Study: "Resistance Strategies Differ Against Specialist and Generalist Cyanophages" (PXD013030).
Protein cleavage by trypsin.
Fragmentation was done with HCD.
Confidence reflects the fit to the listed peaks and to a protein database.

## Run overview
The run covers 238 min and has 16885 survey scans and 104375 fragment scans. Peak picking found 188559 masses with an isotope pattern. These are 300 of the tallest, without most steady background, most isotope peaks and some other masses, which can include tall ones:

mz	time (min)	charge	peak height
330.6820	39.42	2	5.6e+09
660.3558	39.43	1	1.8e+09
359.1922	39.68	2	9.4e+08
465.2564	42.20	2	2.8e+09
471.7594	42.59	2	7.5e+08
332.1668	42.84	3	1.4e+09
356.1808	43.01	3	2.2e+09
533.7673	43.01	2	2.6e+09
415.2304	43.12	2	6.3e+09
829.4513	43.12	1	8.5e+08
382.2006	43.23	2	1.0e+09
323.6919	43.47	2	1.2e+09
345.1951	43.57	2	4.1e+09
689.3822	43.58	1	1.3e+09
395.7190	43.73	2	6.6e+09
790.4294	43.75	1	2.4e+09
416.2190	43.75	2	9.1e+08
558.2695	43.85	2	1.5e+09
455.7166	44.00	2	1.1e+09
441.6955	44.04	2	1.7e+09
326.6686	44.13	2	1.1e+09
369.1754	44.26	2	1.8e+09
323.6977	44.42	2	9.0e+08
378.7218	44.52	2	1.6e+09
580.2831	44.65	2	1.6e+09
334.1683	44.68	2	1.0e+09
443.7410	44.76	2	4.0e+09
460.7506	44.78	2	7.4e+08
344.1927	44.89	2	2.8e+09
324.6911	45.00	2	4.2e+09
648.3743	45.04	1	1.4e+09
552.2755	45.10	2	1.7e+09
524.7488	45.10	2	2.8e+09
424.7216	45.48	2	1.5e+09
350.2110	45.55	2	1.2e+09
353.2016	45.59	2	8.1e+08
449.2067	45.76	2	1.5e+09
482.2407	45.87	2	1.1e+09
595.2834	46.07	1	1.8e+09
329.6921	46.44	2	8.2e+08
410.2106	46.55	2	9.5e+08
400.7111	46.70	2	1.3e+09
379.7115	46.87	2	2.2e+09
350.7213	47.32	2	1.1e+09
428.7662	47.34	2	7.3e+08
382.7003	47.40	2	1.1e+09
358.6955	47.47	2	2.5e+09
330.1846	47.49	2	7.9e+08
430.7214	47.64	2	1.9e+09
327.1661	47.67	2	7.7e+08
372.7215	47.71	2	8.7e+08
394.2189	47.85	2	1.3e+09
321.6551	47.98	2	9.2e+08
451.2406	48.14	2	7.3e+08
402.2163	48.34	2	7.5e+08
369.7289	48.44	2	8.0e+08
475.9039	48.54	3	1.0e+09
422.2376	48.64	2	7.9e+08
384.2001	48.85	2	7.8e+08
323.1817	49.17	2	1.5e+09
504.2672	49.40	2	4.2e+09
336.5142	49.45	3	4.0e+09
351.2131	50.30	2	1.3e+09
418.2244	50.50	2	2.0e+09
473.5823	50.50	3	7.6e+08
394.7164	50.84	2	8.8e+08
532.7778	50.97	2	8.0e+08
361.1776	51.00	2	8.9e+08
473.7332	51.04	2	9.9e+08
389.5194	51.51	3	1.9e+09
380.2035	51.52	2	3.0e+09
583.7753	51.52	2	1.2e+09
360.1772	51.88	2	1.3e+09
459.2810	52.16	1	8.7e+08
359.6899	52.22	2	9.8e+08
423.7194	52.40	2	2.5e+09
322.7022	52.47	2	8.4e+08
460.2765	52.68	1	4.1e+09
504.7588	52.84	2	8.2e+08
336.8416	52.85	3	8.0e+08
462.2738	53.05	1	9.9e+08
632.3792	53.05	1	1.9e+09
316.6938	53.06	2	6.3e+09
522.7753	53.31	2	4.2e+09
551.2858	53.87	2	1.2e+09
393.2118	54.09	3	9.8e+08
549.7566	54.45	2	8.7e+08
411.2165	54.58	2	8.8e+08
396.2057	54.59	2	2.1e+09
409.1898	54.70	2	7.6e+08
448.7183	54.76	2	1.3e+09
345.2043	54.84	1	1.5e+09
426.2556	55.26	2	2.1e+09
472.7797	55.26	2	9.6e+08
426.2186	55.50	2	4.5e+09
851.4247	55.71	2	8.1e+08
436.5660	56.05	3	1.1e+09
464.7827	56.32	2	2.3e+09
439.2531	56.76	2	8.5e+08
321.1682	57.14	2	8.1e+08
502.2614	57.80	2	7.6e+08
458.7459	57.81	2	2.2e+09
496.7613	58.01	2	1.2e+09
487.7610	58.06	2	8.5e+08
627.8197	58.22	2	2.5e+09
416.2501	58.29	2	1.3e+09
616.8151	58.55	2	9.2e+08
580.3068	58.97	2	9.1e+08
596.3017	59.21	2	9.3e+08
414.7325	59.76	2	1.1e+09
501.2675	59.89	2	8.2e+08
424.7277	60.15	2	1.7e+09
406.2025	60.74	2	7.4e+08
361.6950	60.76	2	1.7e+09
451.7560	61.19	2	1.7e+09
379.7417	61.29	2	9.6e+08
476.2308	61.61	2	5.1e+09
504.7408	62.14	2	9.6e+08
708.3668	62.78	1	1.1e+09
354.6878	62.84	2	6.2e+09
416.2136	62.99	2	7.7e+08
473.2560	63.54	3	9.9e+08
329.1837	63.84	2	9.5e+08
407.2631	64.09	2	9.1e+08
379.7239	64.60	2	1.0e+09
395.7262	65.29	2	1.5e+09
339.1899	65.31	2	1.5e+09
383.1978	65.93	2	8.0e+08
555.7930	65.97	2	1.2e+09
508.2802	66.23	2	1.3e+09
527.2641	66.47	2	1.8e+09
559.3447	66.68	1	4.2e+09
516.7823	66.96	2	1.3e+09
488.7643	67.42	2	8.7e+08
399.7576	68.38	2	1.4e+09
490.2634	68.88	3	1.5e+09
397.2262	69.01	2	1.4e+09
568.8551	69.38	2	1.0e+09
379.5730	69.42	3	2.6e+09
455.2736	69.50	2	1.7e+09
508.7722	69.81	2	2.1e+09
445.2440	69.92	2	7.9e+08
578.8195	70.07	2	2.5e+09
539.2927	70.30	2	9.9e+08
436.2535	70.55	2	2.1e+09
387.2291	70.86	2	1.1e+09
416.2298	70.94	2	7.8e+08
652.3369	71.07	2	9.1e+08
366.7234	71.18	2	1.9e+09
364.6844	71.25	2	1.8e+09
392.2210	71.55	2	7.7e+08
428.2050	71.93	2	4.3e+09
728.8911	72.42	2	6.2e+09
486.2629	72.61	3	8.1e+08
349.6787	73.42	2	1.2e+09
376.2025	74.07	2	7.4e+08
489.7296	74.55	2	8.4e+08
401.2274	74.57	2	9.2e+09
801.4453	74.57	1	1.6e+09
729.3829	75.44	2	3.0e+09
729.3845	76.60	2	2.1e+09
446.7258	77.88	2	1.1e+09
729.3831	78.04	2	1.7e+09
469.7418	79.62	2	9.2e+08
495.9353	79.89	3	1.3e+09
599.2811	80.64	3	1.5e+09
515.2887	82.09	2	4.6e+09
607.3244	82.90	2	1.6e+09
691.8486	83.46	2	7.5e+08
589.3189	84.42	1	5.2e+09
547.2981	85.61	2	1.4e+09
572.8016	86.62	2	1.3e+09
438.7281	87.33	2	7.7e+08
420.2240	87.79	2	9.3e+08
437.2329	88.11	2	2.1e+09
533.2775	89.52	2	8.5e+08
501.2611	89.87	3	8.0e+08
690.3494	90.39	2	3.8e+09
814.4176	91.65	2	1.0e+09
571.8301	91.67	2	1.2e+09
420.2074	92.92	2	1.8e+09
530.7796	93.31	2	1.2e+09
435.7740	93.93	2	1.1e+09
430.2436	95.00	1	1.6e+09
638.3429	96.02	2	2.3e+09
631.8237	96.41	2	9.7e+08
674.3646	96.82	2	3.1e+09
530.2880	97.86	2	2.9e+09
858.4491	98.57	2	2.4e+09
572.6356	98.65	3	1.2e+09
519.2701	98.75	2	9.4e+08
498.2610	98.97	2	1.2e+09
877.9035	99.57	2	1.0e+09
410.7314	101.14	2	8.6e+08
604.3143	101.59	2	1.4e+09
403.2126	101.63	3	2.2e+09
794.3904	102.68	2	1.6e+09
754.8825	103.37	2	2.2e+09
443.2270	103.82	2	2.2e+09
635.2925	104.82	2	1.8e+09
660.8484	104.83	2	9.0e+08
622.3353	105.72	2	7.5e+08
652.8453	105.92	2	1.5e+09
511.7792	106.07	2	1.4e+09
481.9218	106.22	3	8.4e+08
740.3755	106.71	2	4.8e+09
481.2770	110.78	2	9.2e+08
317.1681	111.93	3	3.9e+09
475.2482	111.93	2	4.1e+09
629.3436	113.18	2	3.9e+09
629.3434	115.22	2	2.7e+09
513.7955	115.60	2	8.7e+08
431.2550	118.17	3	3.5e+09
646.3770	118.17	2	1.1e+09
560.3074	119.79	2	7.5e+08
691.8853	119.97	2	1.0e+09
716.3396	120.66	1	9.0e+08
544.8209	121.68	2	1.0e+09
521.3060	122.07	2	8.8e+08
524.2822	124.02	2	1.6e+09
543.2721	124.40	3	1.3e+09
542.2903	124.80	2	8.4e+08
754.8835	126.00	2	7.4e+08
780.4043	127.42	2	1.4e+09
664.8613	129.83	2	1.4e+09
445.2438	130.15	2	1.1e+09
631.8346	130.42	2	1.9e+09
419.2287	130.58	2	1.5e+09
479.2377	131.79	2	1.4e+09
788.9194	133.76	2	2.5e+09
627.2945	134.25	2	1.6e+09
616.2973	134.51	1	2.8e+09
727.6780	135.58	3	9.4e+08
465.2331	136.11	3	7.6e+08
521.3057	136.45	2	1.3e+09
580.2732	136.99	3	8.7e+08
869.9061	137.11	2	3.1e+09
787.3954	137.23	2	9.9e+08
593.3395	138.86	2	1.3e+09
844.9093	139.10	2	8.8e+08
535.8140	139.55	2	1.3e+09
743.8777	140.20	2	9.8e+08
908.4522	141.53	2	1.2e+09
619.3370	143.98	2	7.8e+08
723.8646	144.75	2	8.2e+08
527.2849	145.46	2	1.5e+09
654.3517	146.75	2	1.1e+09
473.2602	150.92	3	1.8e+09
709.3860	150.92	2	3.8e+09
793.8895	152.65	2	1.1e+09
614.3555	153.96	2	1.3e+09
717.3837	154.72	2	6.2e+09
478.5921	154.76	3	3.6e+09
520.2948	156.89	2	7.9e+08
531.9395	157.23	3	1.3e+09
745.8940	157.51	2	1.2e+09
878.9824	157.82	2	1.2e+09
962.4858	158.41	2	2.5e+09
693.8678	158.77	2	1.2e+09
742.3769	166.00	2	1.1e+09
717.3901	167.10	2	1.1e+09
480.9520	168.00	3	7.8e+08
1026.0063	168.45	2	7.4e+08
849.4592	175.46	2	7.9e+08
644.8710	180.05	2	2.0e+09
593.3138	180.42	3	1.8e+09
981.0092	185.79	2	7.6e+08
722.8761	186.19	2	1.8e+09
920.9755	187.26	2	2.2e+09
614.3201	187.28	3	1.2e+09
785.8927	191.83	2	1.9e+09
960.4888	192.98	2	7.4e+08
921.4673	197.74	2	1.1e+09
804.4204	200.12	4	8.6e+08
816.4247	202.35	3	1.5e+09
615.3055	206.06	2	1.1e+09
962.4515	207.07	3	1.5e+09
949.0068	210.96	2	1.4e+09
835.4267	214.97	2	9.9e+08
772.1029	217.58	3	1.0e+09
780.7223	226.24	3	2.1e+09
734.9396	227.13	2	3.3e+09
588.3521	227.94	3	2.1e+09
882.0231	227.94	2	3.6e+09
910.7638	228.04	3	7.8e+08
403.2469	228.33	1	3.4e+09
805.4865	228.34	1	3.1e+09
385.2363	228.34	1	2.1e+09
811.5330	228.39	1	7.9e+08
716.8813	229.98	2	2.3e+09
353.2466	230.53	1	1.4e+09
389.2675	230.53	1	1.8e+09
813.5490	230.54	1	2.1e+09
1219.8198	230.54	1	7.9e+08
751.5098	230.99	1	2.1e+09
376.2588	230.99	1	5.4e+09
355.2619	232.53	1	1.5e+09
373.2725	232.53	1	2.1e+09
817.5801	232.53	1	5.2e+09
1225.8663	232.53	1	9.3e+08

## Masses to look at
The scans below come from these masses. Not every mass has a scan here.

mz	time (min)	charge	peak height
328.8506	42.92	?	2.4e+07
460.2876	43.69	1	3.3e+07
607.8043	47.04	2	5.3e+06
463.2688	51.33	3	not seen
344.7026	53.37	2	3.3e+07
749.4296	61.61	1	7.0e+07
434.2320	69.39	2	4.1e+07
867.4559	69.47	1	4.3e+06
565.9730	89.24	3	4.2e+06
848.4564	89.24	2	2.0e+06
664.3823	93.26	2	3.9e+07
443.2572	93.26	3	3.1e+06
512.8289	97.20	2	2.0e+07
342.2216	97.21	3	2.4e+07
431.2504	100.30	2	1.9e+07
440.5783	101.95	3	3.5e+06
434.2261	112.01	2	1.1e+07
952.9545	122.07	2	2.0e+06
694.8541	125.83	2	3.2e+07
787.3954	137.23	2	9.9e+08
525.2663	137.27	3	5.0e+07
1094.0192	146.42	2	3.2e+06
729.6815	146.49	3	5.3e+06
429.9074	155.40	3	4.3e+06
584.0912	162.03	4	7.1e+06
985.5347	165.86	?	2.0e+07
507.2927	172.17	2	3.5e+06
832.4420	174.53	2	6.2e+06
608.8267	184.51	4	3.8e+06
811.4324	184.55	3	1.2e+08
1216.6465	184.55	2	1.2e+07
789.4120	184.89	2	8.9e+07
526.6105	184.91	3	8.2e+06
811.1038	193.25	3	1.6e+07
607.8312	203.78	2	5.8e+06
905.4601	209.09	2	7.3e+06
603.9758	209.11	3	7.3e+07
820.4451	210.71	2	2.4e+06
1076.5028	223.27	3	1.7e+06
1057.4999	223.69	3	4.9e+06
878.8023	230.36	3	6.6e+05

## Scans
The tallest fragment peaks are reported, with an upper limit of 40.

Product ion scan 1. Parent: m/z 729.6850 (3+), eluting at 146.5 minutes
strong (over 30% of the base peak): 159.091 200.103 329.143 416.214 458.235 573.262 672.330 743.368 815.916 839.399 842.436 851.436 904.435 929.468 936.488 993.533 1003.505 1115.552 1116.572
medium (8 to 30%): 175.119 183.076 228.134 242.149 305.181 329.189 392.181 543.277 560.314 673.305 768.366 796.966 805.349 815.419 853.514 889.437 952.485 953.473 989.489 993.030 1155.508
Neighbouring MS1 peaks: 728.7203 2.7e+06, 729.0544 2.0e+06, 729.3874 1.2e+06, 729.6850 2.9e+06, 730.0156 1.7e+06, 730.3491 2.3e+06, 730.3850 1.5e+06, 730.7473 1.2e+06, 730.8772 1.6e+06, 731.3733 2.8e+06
Peak labels: 175.119 = y1+ | 329.189 = y3+ | 458.235 = y4+ | 573.262 = y5+ | 672.330 = y6+ | 743.368 = y7+ | 842.436 = y8+ | 929.468 = y9+ | 1115.552 = y10+ | 329.143 = b3+ | 543.277 = b5+ | 183.076 = b2-H2O+ | 242.149 = internal QL | 159.091 = Imm-W
Top candidate: AEQLTSADQQWSVAVDEGPR
Reliability: 95%

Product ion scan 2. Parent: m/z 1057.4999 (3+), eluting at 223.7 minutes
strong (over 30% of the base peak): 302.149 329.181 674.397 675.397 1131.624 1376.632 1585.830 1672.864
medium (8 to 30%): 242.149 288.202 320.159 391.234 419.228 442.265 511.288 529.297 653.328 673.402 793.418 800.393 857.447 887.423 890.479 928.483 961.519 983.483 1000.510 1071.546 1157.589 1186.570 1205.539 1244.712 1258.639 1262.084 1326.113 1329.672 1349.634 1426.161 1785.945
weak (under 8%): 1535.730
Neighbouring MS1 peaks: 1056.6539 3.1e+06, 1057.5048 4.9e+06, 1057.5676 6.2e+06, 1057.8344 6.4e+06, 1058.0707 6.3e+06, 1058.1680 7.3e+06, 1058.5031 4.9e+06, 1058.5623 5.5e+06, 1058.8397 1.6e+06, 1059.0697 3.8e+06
Peak labels: 288.202 = y2+ | 653.328 = y5+ | 800.393 = y6+ | 887.423 = y7+ | 1000.510 = y8+ | 1071.546 = y9+ | 1186.570 = y10+ | 1349.634 = y11+ | 1535.730 = y13+ | 1205.539 = y21++ | 1262.084 = y22++ | 1326.113 = y24++ | 1376.632 = y25++ | 1426.161 = y26++ | 320.159 = b3+ | 419.228 = b4+ | 983.483 = y8-NH3+ | 302.149 = b3-H2O+ | 857.447 = b9-H2O+ | 391.234 = a4+ | 242.149 = internal GAI | 329.181 = internal VTGA
Top candidate: ATFVTGAINSEDDADKSVYDALSFSYDLR
Reliability: 99%

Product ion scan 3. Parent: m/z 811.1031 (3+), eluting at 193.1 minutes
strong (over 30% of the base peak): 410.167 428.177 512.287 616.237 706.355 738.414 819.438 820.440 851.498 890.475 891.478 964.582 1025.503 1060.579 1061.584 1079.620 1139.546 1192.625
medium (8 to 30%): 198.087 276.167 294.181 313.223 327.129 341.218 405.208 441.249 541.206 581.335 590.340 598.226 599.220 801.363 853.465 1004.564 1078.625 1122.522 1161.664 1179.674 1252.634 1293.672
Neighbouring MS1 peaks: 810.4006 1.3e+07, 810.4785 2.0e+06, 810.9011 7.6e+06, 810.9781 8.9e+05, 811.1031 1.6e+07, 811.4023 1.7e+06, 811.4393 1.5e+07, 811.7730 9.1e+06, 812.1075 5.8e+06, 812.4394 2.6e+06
Peak labels: 294.181 = y2+ | 441.249 = y3+ | 512.287 = y4+ | 1025.503 = y9+ | 1139.546 = y10+ | 1252.634 = y11+ | 313.223 = b3+ | 738.414 = b8+ | 851.498 = b9+ | 964.582 = b10+ | 1078.625 = b11+ | 1179.674 = b12+ | 590.340 = b12++ | 1122.522 = y10-NH3+ | 1161.664 = b12-H2O+ | 581.335 = b12-H2O++ | 327.129 = internal PDGG | 341.218 = internal IIN
Top candidate: KALPDGGVIINTLNGDQNVAFFK
Reliability: 99%

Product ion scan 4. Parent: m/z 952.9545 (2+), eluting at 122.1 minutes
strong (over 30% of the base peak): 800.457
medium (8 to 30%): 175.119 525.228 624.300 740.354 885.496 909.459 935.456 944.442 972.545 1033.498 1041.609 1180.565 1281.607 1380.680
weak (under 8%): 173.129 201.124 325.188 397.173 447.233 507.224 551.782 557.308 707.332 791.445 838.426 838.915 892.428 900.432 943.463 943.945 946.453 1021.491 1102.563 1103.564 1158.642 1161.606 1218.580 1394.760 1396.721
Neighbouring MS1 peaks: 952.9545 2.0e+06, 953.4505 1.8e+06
Peak labels: 175.119 = y1+ | 838.426 = y7+ | 1103.564 = y9+ | 1218.580 = y10+ | 525.228 = b9-H2O++ | 943.945 = parent-H2O++ | 944.442 = parent-NH3++
Top candidate: NDSWAIDHQATLNTYR
Reliability: 90%

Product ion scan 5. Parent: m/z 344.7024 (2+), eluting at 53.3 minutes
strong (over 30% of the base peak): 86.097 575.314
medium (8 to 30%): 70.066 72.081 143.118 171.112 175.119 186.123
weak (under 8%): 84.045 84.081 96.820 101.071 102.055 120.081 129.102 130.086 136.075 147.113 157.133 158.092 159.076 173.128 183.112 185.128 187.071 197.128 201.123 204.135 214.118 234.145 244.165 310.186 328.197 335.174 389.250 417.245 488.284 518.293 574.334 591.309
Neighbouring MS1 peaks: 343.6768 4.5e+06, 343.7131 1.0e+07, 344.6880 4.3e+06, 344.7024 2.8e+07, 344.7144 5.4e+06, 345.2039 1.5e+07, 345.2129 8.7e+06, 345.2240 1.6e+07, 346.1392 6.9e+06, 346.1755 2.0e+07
Peak labels: 147.113 = y1+ | 204.135 = y2+ | 417.245 = y5+ | 159.076 = b1+ | 129.102 = y1-H2O+ | 130.086 = y1-NH3+ | 186.123 = y2-H2O+ | 328.197 = y4-H2O+ | 244.165 = a2+ | 214.118 = internal AAA | 84.081 = Imm-K-NH3 | 86.097 = Imm-L/I
Top candidate: (+57.02)-TIAAAGK
Reliability: 60%

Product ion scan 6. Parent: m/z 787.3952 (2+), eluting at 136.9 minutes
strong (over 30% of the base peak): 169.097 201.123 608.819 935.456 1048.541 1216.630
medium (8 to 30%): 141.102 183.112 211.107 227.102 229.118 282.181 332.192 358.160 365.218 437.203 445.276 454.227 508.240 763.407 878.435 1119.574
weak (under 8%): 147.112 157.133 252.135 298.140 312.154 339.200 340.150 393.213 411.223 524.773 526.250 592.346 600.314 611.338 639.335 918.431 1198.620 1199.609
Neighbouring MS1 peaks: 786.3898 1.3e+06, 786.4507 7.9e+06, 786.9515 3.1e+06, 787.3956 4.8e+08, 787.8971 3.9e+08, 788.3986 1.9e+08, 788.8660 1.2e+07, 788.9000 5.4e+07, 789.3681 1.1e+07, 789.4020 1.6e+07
Peak labels: 147.112 = y1+ | 332.192 = y3+ | 445.276 = y4+ | 592.346 = y5+ | 763.407 = y7+ | 878.435 = y8+ | 935.456 = y9+ | 1048.541 = y10+ | 524.773 = y10++ | 1119.574 = y11+ | 1216.630 = y12+ | 608.819 = y12++ | 229.118 = b2+ | 358.160 = b3+ | 526.250 = b5+ | 639.335 = b6+ | 918.431 = y9-NH3+ | 1199.609 = y12-NH3+ | 211.107 = b2-H2O+ | 340.150 = b3-H2O+ | 437.203 = b4-H2O+ | 508.240 = b5-H2O+ | 201.123 = a2+ | 611.338 = a6+ | 141.102 = internal PA-CO | 169.097 = internal PA | 227.102 = internal EP | 282.181 = internal PAL | 298.140 = internal EPA | 339.200 = internal PALG | 411.223 = internal EPAL | 454.227 = internal PALGN(+0.98)
Top candidate: EVEPALGN(+0.98)GNFLGQK
Reliability: 98%

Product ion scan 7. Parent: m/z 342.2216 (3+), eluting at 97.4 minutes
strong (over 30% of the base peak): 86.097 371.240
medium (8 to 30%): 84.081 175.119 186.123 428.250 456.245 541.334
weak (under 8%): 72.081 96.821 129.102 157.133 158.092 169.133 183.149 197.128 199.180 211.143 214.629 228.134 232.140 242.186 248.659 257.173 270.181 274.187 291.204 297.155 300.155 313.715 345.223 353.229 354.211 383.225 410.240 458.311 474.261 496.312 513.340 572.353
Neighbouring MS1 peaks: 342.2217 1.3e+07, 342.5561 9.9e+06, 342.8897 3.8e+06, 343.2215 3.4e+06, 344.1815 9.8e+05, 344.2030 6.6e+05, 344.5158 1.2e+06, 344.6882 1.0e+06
Peak labels: 175.119 = y1+ | 274.187 = y2+ | 371.240 = y3+ | 186.123 = y3++ | 242.186 = b2+ | 428.250 = b4+ | 214.629 = b4++ | 541.334 = b5+ | 158.092 = y1-NH3+ | 353.229 = y3-H2O+ | 354.211 = y3-NH3+ | 410.240 = b4-H2O+ | 513.340 = a5+ | 169.133 = internal PV-CO | 183.149 = internal IP-CO | 197.128 = internal PV | 211.143 = internal IP | 300.155 = internal ADL | 72.081 = Imm-V | 84.081 = Imm-K-NH3 | 86.097 = Imm-L/I
Top candidate: IKADLIPVR
Reliability: 99%

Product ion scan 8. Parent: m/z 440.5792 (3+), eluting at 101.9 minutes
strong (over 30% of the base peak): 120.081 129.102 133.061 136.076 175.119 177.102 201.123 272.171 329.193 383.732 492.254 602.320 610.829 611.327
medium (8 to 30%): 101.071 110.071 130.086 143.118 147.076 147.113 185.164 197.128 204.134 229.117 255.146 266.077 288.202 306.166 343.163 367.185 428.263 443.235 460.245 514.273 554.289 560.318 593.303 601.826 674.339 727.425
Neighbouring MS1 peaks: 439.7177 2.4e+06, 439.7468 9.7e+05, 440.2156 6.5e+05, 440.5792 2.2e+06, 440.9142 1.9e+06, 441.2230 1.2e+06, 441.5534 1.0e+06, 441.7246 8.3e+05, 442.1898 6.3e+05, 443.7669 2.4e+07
Peak labels: 175.119 = y1+ | 272.171 = y2+ | 329.193 = y3+ | 492.254 = y4+ | 593.303 = y5+ | 554.289 = y9++ | 610.829 = y10++ | 727.425 = b6+ | 255.146 = y2-NH3+ | 601.826 = y10-H2O++ | 602.320 = y10-NH3++ | 185.164 = a2+ | 120.081 = Imm-F | 136.076 = Imm-Y
Top candidate: VLRPFNTYGPR
Reliability: 99%

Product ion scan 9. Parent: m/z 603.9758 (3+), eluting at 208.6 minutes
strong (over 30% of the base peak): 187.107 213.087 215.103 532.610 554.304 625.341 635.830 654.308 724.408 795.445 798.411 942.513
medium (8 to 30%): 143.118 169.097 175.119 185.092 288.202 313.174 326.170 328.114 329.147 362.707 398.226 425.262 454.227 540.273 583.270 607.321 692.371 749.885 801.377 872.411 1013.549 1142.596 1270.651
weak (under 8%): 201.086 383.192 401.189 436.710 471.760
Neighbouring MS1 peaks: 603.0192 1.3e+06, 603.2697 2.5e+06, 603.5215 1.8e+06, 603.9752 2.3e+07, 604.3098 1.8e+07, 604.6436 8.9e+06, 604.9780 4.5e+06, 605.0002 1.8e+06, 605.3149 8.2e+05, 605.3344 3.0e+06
Peak labels: 175.119 = y1+ | 288.202 = y2+ | 425.262 = y3+ | 554.304 = y4+ | 625.341 = y5+ | 313.174 = y5++ | 724.408 = y6+ | 362.707 = y6++ | 795.445 = y7+ | 398.226 = y7++ | 942.513 = y8+ | 471.760 = y8++ | 1013.549 = y9+ | 1142.596 = y10+ | 607.321 = y11++ | 1270.651 = y12+ | 635.830 = y12++ | 692.371 = y13++ | 749.885 = y14++ | 798.411 = y15++ | 532.610 = y15+++ | 215.103 = b2+ | 187.107 = a2+ | 185.092 = internal DP-CO | 201.086 = internal AE | 213.087 = internal DP | 326.170 = internal PDL | 328.114 = internal DPD | 329.147 = internal GAEA | 383.192 = internal PDLG | 454.227 = internal PDLGA | 583.270 = internal PDLGAE
Top candidate: VDPDLGAEAFAVAEHLR
Reliability: 99%

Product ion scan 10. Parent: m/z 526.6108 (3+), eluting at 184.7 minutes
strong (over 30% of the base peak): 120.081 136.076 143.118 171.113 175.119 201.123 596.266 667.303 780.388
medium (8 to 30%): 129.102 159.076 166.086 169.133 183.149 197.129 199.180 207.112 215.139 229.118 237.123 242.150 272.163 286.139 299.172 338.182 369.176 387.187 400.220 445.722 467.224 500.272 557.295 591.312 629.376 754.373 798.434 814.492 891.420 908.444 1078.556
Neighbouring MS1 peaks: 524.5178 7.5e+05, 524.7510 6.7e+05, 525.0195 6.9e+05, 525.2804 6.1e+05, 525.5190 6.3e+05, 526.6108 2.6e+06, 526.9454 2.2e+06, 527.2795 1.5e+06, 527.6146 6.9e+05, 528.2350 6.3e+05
Peak labels: 175.119 = y1+ | 338.182 = y2+ | 467.224 = y3+ | 596.266 = y4+ | 667.303 = y5+ | 780.388 = y6+ | 908.444 = y7+ | 1078.556 = y9+ | 171.113 = b2+ | 286.139 = b3+ | 500.272 = b5+ | 557.295 = b6+ | 798.434 = b8+ | 891.420 = y7-NH3+ | 445.722 = y7-H2O++ | 143.118 = a2+ | 159.076 = internal TG | 197.129 = internal LT-H2O | 201.123 = internal LD-CO | 215.139 = internal LT | 229.118 = internal LD | 242.150 = internal LQ | 299.172 = internal GLQ | 387.187 = internal DLTG | 400.220 = internal TGLQ | 136.076 = Imm-Y
Top candidate: GLDLTGLQIAEEYR
Reliability: 50%
Other contenders: GLDITGLQIAEEYR (50%)

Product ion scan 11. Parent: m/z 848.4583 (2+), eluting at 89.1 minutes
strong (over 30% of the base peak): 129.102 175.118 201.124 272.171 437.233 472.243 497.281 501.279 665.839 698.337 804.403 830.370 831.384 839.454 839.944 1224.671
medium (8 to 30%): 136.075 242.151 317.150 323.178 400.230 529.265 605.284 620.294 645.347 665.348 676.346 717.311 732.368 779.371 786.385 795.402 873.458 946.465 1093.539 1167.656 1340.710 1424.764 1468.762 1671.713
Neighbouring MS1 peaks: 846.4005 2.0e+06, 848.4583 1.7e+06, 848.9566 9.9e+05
Peak labels: 175.118 = y1+ | 272.171 = y2+ | 400.230 = y3+ | 501.279 = y4+ | 1167.656 = y10+ | 1224.671 = y11+ | 1468.762 = y13+ | 472.243 = b4+ | 529.265 = b5+ | 1424.764 = b13+ | 839.454 = parent-H2O++ | 839.944 = parent-NH3++ | 242.151 = internal QL
Top candidate: KVEDGPSQQLLTQPR
Reliability: 99%

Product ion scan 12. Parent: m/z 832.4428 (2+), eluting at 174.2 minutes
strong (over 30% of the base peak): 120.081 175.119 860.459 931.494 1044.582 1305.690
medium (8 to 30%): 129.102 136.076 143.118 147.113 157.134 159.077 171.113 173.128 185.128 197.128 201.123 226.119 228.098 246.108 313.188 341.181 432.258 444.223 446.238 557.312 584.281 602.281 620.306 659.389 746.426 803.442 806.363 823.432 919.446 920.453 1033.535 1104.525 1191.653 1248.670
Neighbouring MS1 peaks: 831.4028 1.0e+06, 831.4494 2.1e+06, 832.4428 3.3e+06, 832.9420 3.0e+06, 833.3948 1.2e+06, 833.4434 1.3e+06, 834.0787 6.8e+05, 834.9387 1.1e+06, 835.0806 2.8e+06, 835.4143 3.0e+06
Peak labels: 175.119 = y1+ | 432.258 = y4+ | 659.389 = y7+ | 746.426 = y8+ | 803.442 = y9+ | 860.459 = y10+ | 931.494 = y11+ | 1044.582 = y12+ | 1191.653 = y13+ | 1248.670 = y14+ | 1305.690 = y15+ | 159.077 = b2+ | 246.108 = b3+ | 620.306 = b7+ | 228.098 = b3-H2O+ | 341.181 = b4-H2O+ | 823.432 = parent-H2O++ | 143.118 = internal IG-CO | 157.134 = internal LA-CO | 171.113 = internal IG | 173.128 = internal SI-CO | 185.128 = internal LA | 201.123 = internal SI | 120.081 = Imm-F
Top candidate: SASIGGFLAGGSGGIGSIR
Reliability: 99%

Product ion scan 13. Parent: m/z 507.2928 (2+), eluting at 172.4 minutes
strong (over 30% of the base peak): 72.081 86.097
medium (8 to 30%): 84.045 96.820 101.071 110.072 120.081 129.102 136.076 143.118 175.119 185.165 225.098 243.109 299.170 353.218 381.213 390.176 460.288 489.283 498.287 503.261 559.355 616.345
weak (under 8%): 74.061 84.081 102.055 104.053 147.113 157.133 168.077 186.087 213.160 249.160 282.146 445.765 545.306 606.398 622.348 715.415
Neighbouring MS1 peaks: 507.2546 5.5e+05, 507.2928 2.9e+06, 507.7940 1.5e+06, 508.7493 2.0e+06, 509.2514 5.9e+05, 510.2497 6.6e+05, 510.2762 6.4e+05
Peak labels: 243.109 = y2+ | 390.176 = y3+ | 503.261 = y4+ | 616.345 = y5+ | 715.415 = y6+ | 186.087 = b2+ | 299.170 = b3+ | 225.098 = y2-H2O+ | 168.077 = b2-H2O+ | 282.146 = b3-NH3+ | 381.213 = b4-NH3+ | 606.398 = b6-H2O+ | 445.765 = b8-H2O++ | 101.071 = a1+ | 498.287 = parent-H2O++ | 185.165 = internal LV-CO | 213.160 = internal LV | 72.081 = Imm-V | 84.045 = Imm-Q-NH3 | 86.097 = Imm-L/I | 110.072 = Imm-H | 120.081 = Imm-F
Top candidate: QGLVLLFHS
Reliability: 99%

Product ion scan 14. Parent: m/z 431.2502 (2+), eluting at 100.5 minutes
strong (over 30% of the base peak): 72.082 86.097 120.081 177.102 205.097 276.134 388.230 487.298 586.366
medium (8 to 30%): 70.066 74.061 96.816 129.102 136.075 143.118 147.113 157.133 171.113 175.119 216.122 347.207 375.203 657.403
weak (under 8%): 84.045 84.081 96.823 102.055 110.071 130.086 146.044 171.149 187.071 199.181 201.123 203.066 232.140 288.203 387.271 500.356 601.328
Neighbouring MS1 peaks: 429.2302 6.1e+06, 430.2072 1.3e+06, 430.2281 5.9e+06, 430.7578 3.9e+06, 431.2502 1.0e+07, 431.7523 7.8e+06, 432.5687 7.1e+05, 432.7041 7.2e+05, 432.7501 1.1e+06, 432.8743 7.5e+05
Peak labels: 175.119 = y1+ | 232.140 = y2+ | 388.230 = y4+ | 487.298 = y5+ | 586.366 = y6+ | 657.403 = y7+ | 205.097 = b2+ | 276.134 = b3+ | 375.203 = b4+ | 177.102 = a2+ | 347.207 = a4+ | 143.118 = internal AV-CO | 171.113 = internal AV | 72.082 = Imm-V | 120.081 = Imm-F
Top candidate: GFAVVGVGR
Reliability: 99%

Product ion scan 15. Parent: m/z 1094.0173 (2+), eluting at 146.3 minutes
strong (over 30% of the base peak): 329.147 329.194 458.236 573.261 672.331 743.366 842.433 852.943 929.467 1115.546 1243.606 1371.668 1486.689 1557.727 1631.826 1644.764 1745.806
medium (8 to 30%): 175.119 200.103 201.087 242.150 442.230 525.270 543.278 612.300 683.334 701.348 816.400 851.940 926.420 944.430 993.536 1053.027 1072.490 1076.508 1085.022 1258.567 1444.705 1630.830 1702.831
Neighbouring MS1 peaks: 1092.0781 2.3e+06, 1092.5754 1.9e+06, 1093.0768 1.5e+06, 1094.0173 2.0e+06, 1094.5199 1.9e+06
Same neutral mass as scan 1, in a different charge state and at about the same time. Shared peaks include that scan's y3+, y4+, y5+, y6+, y7+, y8+, y9+ and y10+.
Peak labels: 175.119 = y1+ | 329.194 = y3+ | 458.236 = y4+ | 573.261 = y5+ | 672.331 = y6+ | 743.366 = y7+ | 842.433 = y8+ | 929.467 = y9+ | 1115.546 = y10+ | 1243.606 = y11+ | 1371.668 = y12+ | 1486.689 = y13+ | 1557.727 = y14+ | 1644.764 = y15+ | 1745.806 = y16+ | 201.087 = b2+ | 329.147 = b3+ | 442.230 = b4+ | 543.278 = b5+ | 701.348 = b7+ | 944.430 = b9+ | 1072.490 = b10+ | 1258.567 = b11+ | 525.270 = b5-H2O+ | 612.300 = b6-H2O+ | 683.334 = b7-H2O+ | 926.420 = b9-H2O+ | 1085.022 = parent-H2O++ | 242.150 = internal QL
Top candidate: AEQLTSADQQWSVAVDEGPR
Reliability: 99%

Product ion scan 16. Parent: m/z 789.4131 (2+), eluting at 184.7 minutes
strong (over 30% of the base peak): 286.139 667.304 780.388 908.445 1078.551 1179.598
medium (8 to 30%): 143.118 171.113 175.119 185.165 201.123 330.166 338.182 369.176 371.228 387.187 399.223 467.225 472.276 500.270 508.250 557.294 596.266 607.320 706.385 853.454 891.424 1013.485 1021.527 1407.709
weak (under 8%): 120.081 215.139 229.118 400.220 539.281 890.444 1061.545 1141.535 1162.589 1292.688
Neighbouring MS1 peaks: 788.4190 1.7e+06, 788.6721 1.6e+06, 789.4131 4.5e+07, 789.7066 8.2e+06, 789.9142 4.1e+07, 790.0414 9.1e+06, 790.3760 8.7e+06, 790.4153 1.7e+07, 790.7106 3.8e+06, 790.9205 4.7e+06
Peak labels: 175.119 = y1+ | 338.182 = y2+ | 467.225 = y3+ | 596.266 = y4+ | 667.304 = y5+ | 780.388 = y6+ | 908.445 = y7+ | 1021.527 = y8+ | 1078.551 = y9+ | 1179.598 = y10+ | 1292.688 = y11+ | 1407.709 = y12+ | 171.113 = b2+ | 286.139 = b3+ | 399.223 = b4+ | 500.270 = b5+ | 557.294 = b6+ | 890.444 = y7-H2O+ | 891.424 = y7-NH3+ | 539.281 = b6-H2O+ | 143.118 = a2+ | 371.228 = a4+ | 472.276 = a5+ | 201.123 = internal LD-CO | 215.139 = internal LT | 229.118 = internal LD | 330.166 = internal DLT | 387.187 = internal DLTG | 400.220 = internal TGLQ
Top candidate: GLDLTGLQIAEEYR
Reliability: 50%
Other contenders: GLDITGLQIAEEYR (50%)
Probable second peptide in the scan: IVGYDAYTQSQGAC(+57.02)FVVFEGR [z=3] - 508.250 = y4+ | 607.320 = y5+ | 706.385 = y6+ | 853.454 = y7+ | 1013.485 = y8+

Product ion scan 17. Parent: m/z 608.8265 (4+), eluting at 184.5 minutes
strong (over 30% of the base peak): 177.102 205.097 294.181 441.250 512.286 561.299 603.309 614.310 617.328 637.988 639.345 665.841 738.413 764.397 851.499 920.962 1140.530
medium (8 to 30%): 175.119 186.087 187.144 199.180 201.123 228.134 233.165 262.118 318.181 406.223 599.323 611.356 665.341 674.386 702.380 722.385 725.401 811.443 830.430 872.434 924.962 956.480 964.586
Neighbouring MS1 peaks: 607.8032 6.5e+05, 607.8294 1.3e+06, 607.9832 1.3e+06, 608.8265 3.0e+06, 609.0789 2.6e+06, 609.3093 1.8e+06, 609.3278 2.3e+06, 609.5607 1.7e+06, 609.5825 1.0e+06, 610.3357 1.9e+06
Against scan 3, this peptide measures about 0.99 Da heavier. Recurring here: scan 3's b8+, b9+, b10+, y2+, y3+ and y4+. Moved by the same mass: scan 3's y10+ to 1140.530.
Peak labels: 294.181 = y2+ | 441.250 = y3+ | 512.286 = y4+ | 611.356 = y5+ | 725.401 = y6+ | 1140.530 = y10+ | 639.345 = b7+ | 738.413 = b8+ | 851.499 = b9+ | 964.586 = b10+ | 318.181 = internal VAF
Top candidate: KALPDGGVIINTLN(+0.98)GDQNVAFFK
Reliability: 85%

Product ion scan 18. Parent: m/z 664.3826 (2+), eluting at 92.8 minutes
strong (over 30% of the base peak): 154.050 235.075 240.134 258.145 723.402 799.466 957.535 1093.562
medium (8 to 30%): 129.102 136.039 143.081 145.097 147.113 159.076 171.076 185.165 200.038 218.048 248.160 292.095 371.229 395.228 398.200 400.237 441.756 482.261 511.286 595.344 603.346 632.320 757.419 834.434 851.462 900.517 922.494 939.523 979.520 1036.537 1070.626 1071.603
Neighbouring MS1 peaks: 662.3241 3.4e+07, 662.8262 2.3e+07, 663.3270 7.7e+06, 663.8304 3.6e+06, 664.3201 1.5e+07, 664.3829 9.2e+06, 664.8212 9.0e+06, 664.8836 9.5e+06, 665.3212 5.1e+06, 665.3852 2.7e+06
Peak labels: 147.113 = y1+ | 603.346 = y6+ | 799.466 = y8+ | 400.237 = y8++ | 900.517 = y9+ | 957.535 = y10+ | 1070.626 = y11+ | 159.076 = b2+ | 258.145 = b3+ | 371.229 = b4+ | 129.102 = y1-H2O+ | 441.756 = y9-H2O++ | 939.523 = y10-H2O+ | 240.134 = b3-H2O+ | 511.286 = b6-H2O+
Top candidate: GTVIGTPVASAQVK
Reliability: 99%
Probable second peptide in the scan: SM(+15.99)GGGAQGALSFTK [z=2] - 235.075 = b2+ | 248.160 = y2+ | 292.095 = b3+ | 395.228 = y3+ | 482.261 = y4+ | 595.344 = y5+ | 723.402 = y7+ | 851.462 = y8+ | 922.494 = y9+ | 979.520 = y10+ | 1036.537 = y11+ | 1093.562 = y12+

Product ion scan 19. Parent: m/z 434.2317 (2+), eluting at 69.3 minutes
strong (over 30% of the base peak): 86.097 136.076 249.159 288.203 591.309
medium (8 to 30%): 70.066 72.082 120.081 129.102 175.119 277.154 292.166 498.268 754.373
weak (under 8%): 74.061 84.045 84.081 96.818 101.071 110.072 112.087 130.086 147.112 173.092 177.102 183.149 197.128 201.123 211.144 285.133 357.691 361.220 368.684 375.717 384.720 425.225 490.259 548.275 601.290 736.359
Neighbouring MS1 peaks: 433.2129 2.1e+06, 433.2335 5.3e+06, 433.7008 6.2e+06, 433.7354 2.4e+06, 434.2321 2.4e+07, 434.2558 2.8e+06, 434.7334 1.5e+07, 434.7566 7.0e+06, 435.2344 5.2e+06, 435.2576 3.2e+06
Peak labels: 175.119 = y1+ | 288.203 = y2+ | 490.259 = y4+ | 591.309 = y5+ | 754.373 = y6+ | 277.154 = b2+ | 736.359 = y6-H2O+ | 368.684 = y6-H2O++ | 249.159 = a2+ | 425.225 = parent-H2O++ | 74.061 = Imm-T | 86.097 = Imm-L/I | 112.087 = Imm-R-NH3 | 136.076 = Imm-Y
Top candidate: LYTSDLR
Reliability: 98%

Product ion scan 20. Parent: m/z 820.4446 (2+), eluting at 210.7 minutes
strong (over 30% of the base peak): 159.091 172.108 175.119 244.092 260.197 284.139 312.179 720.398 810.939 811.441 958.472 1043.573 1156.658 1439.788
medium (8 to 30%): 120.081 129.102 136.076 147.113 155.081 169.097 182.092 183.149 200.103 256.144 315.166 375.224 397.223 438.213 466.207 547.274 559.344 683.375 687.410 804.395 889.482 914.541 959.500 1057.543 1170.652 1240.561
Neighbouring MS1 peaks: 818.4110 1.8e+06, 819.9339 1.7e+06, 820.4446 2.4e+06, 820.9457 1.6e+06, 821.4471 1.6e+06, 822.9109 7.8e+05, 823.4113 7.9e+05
Peak labels: 147.113 = y1+ | 260.197 = y2+ | 375.224 = y3+ | 559.344 = y5+ | 687.410 = y6+ | 1043.573 = y9+ | 1156.658 = y10+ | 1439.788 = y12+ | 720.398 = y12++ | 200.103 = b2+ | 129.102 = y1-H2O+ | 182.092 = b2-H2O+ | 466.207 = b4-NH3+ | 172.108 = a2+ | 810.939 = parent-H2O++ | 169.097 = internal AP | 244.092 = internal EN | 256.144 = internal PW-CO | 284.139 = internal PW | 397.223 = internal PWL | 159.091 = Imm-W | 811.441 = parent-H2O++ 13C
Top candidate: QAPWLENLQALDLK via the M+1 peak
Reliability: 99%

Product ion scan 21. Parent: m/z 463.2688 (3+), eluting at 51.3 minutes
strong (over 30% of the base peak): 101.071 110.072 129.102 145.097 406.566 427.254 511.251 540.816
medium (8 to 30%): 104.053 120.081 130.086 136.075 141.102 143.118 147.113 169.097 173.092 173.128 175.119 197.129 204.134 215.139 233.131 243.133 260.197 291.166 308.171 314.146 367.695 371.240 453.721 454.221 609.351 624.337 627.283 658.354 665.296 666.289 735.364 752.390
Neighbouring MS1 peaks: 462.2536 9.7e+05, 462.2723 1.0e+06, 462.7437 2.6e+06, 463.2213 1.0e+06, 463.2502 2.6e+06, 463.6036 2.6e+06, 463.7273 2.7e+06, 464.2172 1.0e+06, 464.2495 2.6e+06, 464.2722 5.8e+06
Peak labels: 175.119 = y1+ | 427.254 = y8++ | 540.816 = y11++ | 609.351 = y12++ | 406.566 = y12+++ | 308.171 = b3+ | 143.118 = a2+ | 110.072 = Imm-H
Top candidate: AVHGAVPAGTVRPR
Reliability: 70%

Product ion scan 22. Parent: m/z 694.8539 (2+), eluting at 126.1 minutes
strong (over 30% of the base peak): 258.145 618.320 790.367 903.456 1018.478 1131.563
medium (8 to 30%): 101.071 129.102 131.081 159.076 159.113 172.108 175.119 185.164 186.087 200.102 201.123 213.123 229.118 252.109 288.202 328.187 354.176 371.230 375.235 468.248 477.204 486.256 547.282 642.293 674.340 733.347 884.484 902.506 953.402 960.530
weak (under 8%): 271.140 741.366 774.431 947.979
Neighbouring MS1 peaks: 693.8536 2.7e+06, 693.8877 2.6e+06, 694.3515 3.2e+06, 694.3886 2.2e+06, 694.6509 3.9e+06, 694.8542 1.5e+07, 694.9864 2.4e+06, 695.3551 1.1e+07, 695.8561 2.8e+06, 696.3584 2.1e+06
Peak labels: 175.119 = y1+ | 375.235 = y3+ | 547.282 = y5+ | 618.320 = y6+ | 733.347 = y7+ | 790.367 = y8+ | 903.456 = y9+ | 1018.478 = y10+ | 1131.563 = y11+ | 159.076 = b2+ | 258.145 = b3+ | 371.230 = b4+ | 486.256 = b5+ | 468.248 = b5-H2O+ | 131.081 = a2+ | 201.123 = internal VT | 229.118 = internal ID | 328.187 = internal VID
Top candidate: SAVIDLGDAGDVTR
Reliability: 99%

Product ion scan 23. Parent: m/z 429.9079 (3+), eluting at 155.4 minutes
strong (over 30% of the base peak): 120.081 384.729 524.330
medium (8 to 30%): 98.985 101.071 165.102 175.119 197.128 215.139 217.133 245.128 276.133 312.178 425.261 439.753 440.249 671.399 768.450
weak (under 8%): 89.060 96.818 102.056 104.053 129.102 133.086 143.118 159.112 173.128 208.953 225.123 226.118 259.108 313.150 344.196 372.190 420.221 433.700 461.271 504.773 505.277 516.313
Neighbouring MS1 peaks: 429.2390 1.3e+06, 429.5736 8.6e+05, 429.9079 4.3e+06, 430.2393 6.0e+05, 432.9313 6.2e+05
Peak labels: 461.271 = y4+ | 129.102 = y1-H2O+ | 344.196 = y6-H2O++ | 101.071 = Imm-Q | 104.053 = Imm-M
Top candidate: AAQLAQMILNSK
Reliability: 60%

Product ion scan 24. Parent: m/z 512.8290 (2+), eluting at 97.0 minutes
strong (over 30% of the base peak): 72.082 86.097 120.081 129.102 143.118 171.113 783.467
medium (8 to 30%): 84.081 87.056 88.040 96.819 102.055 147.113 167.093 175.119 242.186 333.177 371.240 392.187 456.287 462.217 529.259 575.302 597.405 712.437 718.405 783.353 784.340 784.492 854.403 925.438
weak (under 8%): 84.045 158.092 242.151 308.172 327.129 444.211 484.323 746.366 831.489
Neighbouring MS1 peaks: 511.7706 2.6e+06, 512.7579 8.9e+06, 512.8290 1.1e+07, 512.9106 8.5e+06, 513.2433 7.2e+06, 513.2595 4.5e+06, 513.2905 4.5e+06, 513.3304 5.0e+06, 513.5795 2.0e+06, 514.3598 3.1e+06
Same neutral mass as scan 7, at another charge and at about the same time. Recurring here: that scan's b2+, y1+ and y3+.
Peak labels: 175.119 = y1+ | 371.240 = y3+ | 484.323 = y4+ | 597.405 = y5+ | 712.437 = y6+ | 783.467 = y7+ | 456.287 = y8++ | 242.186 = b2+ | 158.092 = y1-NH3+ | 72.082 = Imm-V | 84.081 = Imm-K-NH3 | 86.097 = Imm-L/I | 88.040 = Imm-D
Top candidate: IKADLIPVR
Reliability: 99%

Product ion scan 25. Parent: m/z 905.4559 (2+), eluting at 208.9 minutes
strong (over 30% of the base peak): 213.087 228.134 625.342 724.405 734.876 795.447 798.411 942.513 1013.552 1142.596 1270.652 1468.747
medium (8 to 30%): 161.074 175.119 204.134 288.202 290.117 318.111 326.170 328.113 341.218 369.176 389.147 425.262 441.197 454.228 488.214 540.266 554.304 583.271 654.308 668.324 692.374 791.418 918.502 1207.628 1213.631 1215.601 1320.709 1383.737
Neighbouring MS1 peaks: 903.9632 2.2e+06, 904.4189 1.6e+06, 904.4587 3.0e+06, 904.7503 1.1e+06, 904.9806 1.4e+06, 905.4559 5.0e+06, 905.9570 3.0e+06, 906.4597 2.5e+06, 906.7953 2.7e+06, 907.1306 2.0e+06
The same neutral mass as scan 9, at another charge and at about the same time. The peaks in common include that scan's y6+, y7+, y8+, y9+, y10+, y12+, y13++ and y15++.
Peak labels: 175.119 = y1+ | 288.202 = y2+ | 425.262 = y3+ | 554.304 = y4+ | 625.342 = y5+ | 724.405 = y6+ | 795.447 = y7+ | 942.513 = y8+ | 1013.552 = y9+ | 1142.596 = y10+ | 1213.631 = y11+ | 1270.652 = y12+ | 1383.737 = y13+ | 692.374 = y13++ | 798.411 = y15++ | 540.266 = b5+ | 668.324 = b7+ | 213.087 = internal DP | 326.170 = internal PDL | 328.113 = internal DPD | 441.197 = internal DPDL | 454.228 = internal PDLGA | 583.271 = internal PDLGAE
Top candidate: VDPDLGAEAFAVAEHLR
Reliability: 99%

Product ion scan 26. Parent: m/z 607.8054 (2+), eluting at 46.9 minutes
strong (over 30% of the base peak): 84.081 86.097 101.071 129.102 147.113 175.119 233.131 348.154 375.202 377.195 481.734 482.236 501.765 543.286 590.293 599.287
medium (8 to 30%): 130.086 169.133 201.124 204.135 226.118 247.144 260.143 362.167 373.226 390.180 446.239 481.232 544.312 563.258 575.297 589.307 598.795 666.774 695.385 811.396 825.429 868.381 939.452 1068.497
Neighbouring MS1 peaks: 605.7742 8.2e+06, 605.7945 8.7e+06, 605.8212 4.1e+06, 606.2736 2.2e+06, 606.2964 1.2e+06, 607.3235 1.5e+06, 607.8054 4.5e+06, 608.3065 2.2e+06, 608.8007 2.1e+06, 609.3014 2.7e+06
Peak labels: 147.113 = y1+ | 501.765 = y8++ | 811.396 = b7+ | 939.452 = b8+ | 1068.497 = b9+ | 129.102 = y1-H2O+ | 130.086 = y1-NH3+ | 598.795 = parent-H2O++ | 599.287 = parent-NH3++ | 84.081 = Imm-K-NH3 | 86.097 = Imm-L/I | 101.071 = Imm-Q
Top candidate: PDELRAEQEK
Reliability: 75%

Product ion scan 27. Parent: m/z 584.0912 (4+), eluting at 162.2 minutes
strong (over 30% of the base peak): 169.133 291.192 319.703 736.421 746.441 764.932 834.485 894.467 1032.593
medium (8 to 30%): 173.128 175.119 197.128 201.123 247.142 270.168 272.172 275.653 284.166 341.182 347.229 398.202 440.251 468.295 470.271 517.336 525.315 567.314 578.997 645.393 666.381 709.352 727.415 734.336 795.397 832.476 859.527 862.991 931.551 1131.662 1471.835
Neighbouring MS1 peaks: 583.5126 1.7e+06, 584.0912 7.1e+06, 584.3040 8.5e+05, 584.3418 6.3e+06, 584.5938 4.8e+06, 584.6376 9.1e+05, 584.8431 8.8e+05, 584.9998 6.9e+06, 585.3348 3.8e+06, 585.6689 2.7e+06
Peak labels: 347.229 = y3+ | 517.336 = y5+ | 832.476 = y8+ | 931.551 = y9+ | 1032.593 = y10+ | 1131.662 = y11+ | 1471.835 = y14+ | 736.421 = y14++ | 834.485 = y16++ | 470.271 = b4+ | 284.166 = b5++ | 727.415 = y14-H2O++ | 275.653 = b5-NH3++ | 341.182 = internal PDK | 440.251 = internal VPDK
Top candidate: (+57.02)-IGKNPVPVPDKVTVSLDGLTVK
Reliability: 30%
Other contenders: IGK(+57.02)NPVPVPDKVTVSLDGLTVK (10%)

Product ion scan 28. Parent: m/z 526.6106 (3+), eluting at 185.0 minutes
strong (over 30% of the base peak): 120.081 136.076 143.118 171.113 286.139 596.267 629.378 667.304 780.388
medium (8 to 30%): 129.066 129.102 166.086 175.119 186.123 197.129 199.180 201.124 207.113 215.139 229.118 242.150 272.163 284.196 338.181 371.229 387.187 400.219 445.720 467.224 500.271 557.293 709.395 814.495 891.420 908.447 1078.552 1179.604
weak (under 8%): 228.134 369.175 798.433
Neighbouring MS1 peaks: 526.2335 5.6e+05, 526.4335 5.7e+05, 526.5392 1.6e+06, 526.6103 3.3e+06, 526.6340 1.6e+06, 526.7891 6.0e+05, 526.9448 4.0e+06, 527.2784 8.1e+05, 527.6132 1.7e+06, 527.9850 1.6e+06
Peak labels: 175.119 = y1+ | 338.181 = y2+ | 467.224 = y3+ | 596.267 = y4+ | 667.304 = y5+ | 780.388 = y6+ | 908.447 = y7+ | 1078.552 = y9+ | 1179.604 = y10+ | 171.113 = b2+ | 286.139 = b3+ | 500.271 = b5+ | 557.293 = b6+ | 798.433 = b8+ | 891.420 = y7-NH3+ | 445.720 = y7-H2O++ | 143.118 = a2+ | 197.129 = internal LT-H2O | 201.124 = internal LD-CO | 215.139 = internal LT | 229.118 = internal LD | 242.150 = internal LQ | 387.187 = internal DLTG | 400.219 = internal TGLQ | 136.076 = Imm-Y
Top candidate: GLDLTGLQIAEEYR
Reliability: 50%
Other contenders: GLDITGLQIAEEYR (50%)

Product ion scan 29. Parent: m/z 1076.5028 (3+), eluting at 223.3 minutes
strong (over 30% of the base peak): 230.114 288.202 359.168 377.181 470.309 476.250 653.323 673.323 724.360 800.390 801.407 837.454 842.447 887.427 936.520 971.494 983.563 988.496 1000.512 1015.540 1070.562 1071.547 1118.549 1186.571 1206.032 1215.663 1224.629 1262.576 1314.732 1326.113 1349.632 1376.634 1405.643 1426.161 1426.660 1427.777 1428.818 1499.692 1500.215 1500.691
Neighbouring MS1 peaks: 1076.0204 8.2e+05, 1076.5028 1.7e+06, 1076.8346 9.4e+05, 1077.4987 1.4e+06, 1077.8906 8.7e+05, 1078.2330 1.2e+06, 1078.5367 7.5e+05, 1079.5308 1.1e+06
Peak labels: 288.202 = y2+ | 653.323 = y5+ | 800.390 = y6+ | 887.427 = y7+ | 1000.512 = y8+ | 1071.547 = y9+ | 1186.571 = y10+ | 1349.632 = y11+ | 1326.113 = y24++ | 1376.634 = y25++ | 1426.161 = y26++ | 1499.692 = y27++ | 230.114 = b2+ | 377.181 = b3+ | 476.250 = b4+ | 359.168 = b3-H2O+ | 1206.032 = b23-NH3++ | 1426.660 = y26++ 13C
Top candidate: (+57.02)-ATFVTGAINSEDDADKSVYDALSFSYDLR
Reliability: 35%

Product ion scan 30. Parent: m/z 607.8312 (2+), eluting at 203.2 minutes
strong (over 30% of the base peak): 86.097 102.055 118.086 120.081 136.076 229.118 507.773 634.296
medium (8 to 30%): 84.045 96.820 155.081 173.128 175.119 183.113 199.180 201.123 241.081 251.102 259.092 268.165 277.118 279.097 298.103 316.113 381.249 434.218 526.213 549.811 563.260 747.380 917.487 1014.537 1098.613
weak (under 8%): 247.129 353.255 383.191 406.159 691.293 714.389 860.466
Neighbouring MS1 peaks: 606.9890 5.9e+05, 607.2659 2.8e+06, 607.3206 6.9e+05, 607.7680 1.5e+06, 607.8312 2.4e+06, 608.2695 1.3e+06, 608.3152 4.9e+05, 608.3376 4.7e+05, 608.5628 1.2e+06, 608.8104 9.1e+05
Peak labels: 175.119 = y1+ | 434.218 = y4+ | 563.260 = y5+ | 634.296 = y6+ | 747.380 = y7+ | 860.466 = y8+ | 917.487 = y9+ | 1014.537 = y10+ | 507.773 = y10++ | 201.123 = b2+ | 183.113 = b2-H2O+ | 173.128 = a2+ | 155.081 = internal PG | 268.165 = internal LPG | 381.249 = internal LPGL | 84.045 = Imm-E-H2O | 86.097 = Imm-L/I | 102.055 = Imm-E
Top candidate: SLPGLLAEAMGR
Reliability: 99%

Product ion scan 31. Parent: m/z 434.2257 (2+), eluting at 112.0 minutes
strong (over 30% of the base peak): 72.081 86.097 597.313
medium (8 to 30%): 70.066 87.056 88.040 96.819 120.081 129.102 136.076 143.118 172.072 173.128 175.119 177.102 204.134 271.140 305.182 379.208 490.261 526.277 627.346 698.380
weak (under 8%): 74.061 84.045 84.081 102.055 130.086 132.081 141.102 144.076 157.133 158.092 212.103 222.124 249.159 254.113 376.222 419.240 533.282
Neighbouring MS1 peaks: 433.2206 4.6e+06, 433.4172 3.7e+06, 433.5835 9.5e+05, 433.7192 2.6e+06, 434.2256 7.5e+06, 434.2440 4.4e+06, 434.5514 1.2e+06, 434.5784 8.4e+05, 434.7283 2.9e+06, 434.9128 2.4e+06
Peak labels: 175.119 = y1+ | 379.208 = y3+ | 526.277 = y4+ | 597.313 = y5+ | 172.072 = b2+ | 271.140 = b3+ | 158.092 = y1-NH3+ | 254.113 = b3-NH3+ | 87.056 = a1+ | 144.076 = a2+ | 72.081 = Imm-V | 120.081 = Imm-F
Top candidate: NGVAFFGR
Reliability: 99%

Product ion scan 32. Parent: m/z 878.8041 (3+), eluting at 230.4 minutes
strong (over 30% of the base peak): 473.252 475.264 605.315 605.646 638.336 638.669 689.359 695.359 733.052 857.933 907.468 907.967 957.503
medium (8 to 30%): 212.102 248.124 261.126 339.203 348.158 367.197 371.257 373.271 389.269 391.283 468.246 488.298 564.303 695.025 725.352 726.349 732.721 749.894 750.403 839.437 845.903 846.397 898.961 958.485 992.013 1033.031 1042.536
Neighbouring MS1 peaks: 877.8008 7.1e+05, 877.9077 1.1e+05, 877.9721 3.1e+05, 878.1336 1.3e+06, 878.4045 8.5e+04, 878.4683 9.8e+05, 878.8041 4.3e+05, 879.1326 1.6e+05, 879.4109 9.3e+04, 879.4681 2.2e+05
Peak labels: 248.124 = y3+ | 261.126 = b2+ | 348.158 = b3+ | 749.894 = b14++ | 857.933 = b16++ | 907.468 = b17++ | 898.961 = b17-NH3++ | 1042.536 = b20-NH3++ | 907.967 = b17++ 13C
Top candidate: LM(+15.99)SPEAEAILKDAISEVVSTLVASAA via the M+3 peak
Reliability: 60%

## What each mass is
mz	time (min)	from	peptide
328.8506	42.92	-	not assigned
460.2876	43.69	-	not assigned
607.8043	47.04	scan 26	PDELRAEQEK (uncertain)
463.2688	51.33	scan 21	AVHGAVPAGTVRPR (uncertain)
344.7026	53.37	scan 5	(+57.02)-TIAAAGK (uncertain)
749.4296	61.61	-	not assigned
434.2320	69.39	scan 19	LYTSDLR
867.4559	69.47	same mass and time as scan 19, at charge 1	LYTSDLR
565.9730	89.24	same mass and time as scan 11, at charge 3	KVEDGPSQQLLTQPR
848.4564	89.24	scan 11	KVEDGPSQQLLTQPR
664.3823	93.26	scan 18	GTVIGTPVASAQVK
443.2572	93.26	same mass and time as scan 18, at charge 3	GTVIGTPVASAQVK
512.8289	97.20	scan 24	IKADLIPVR
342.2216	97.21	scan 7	IKADLIPVR
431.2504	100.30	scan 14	GFAVVGVGR
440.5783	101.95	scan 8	VLRPFNTYGPR
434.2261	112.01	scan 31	NGVAFFGR
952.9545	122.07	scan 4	NDSWAIDHQATLNTYR
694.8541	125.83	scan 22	SAVIDLGDAGDVTR
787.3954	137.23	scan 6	EVEPALGN(+0.98)GNFLGQK
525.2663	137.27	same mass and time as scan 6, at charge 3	EVEPALGN(+0.98)GNFLGQK
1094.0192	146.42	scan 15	AEQLTSADQQWSVAVDEGPR
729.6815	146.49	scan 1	AEQLTSADQQWSVAVDEGPR
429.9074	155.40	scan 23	AAQLAQMILNSK (uncertain)
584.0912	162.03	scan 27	(+57.02)-IGKNPVPVPDKVTVSLDGLTVK (only a guess)
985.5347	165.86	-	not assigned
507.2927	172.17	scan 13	QGLVLLFHS
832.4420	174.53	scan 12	SASIGGFLAGGSGGIGSIR
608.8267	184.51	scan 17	KALPDGGVIINTLN(+0.98)GDQNVAFFK
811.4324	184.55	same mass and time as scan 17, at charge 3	KALPDGGVIINTLN(+0.98)GDQNVAFFK
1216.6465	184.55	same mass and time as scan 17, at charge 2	KALPDGGVIINTLN(+0.98)GDQNVAFFK
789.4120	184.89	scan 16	GLDLTGLQIAEEYR (I or L uncertain)
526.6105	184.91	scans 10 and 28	GLDLTGLQIAEEYR (I or L uncertain)
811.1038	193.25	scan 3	KALPDGGVIINTLNGDQNVAFFK
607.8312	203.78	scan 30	SLPGLLAEAMGR
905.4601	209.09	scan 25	VDPDLGAEAFAVAEHLR
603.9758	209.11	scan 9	VDPDLGAEAFAVAEHLR
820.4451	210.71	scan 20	QAPWLENLQALDLK via the M+1 peak
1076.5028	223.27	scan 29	(+57.02)-ATFVTGAINSEDDADKSVYDALSFSYDLR (only a guess)
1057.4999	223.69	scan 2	ATFVTGAINSEDDADKSVYDALSFSYDLR
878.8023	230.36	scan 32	LM(+15.99)SPEAEAILKDAISEVVSTLVASAA via the M+3 peak (uncertain)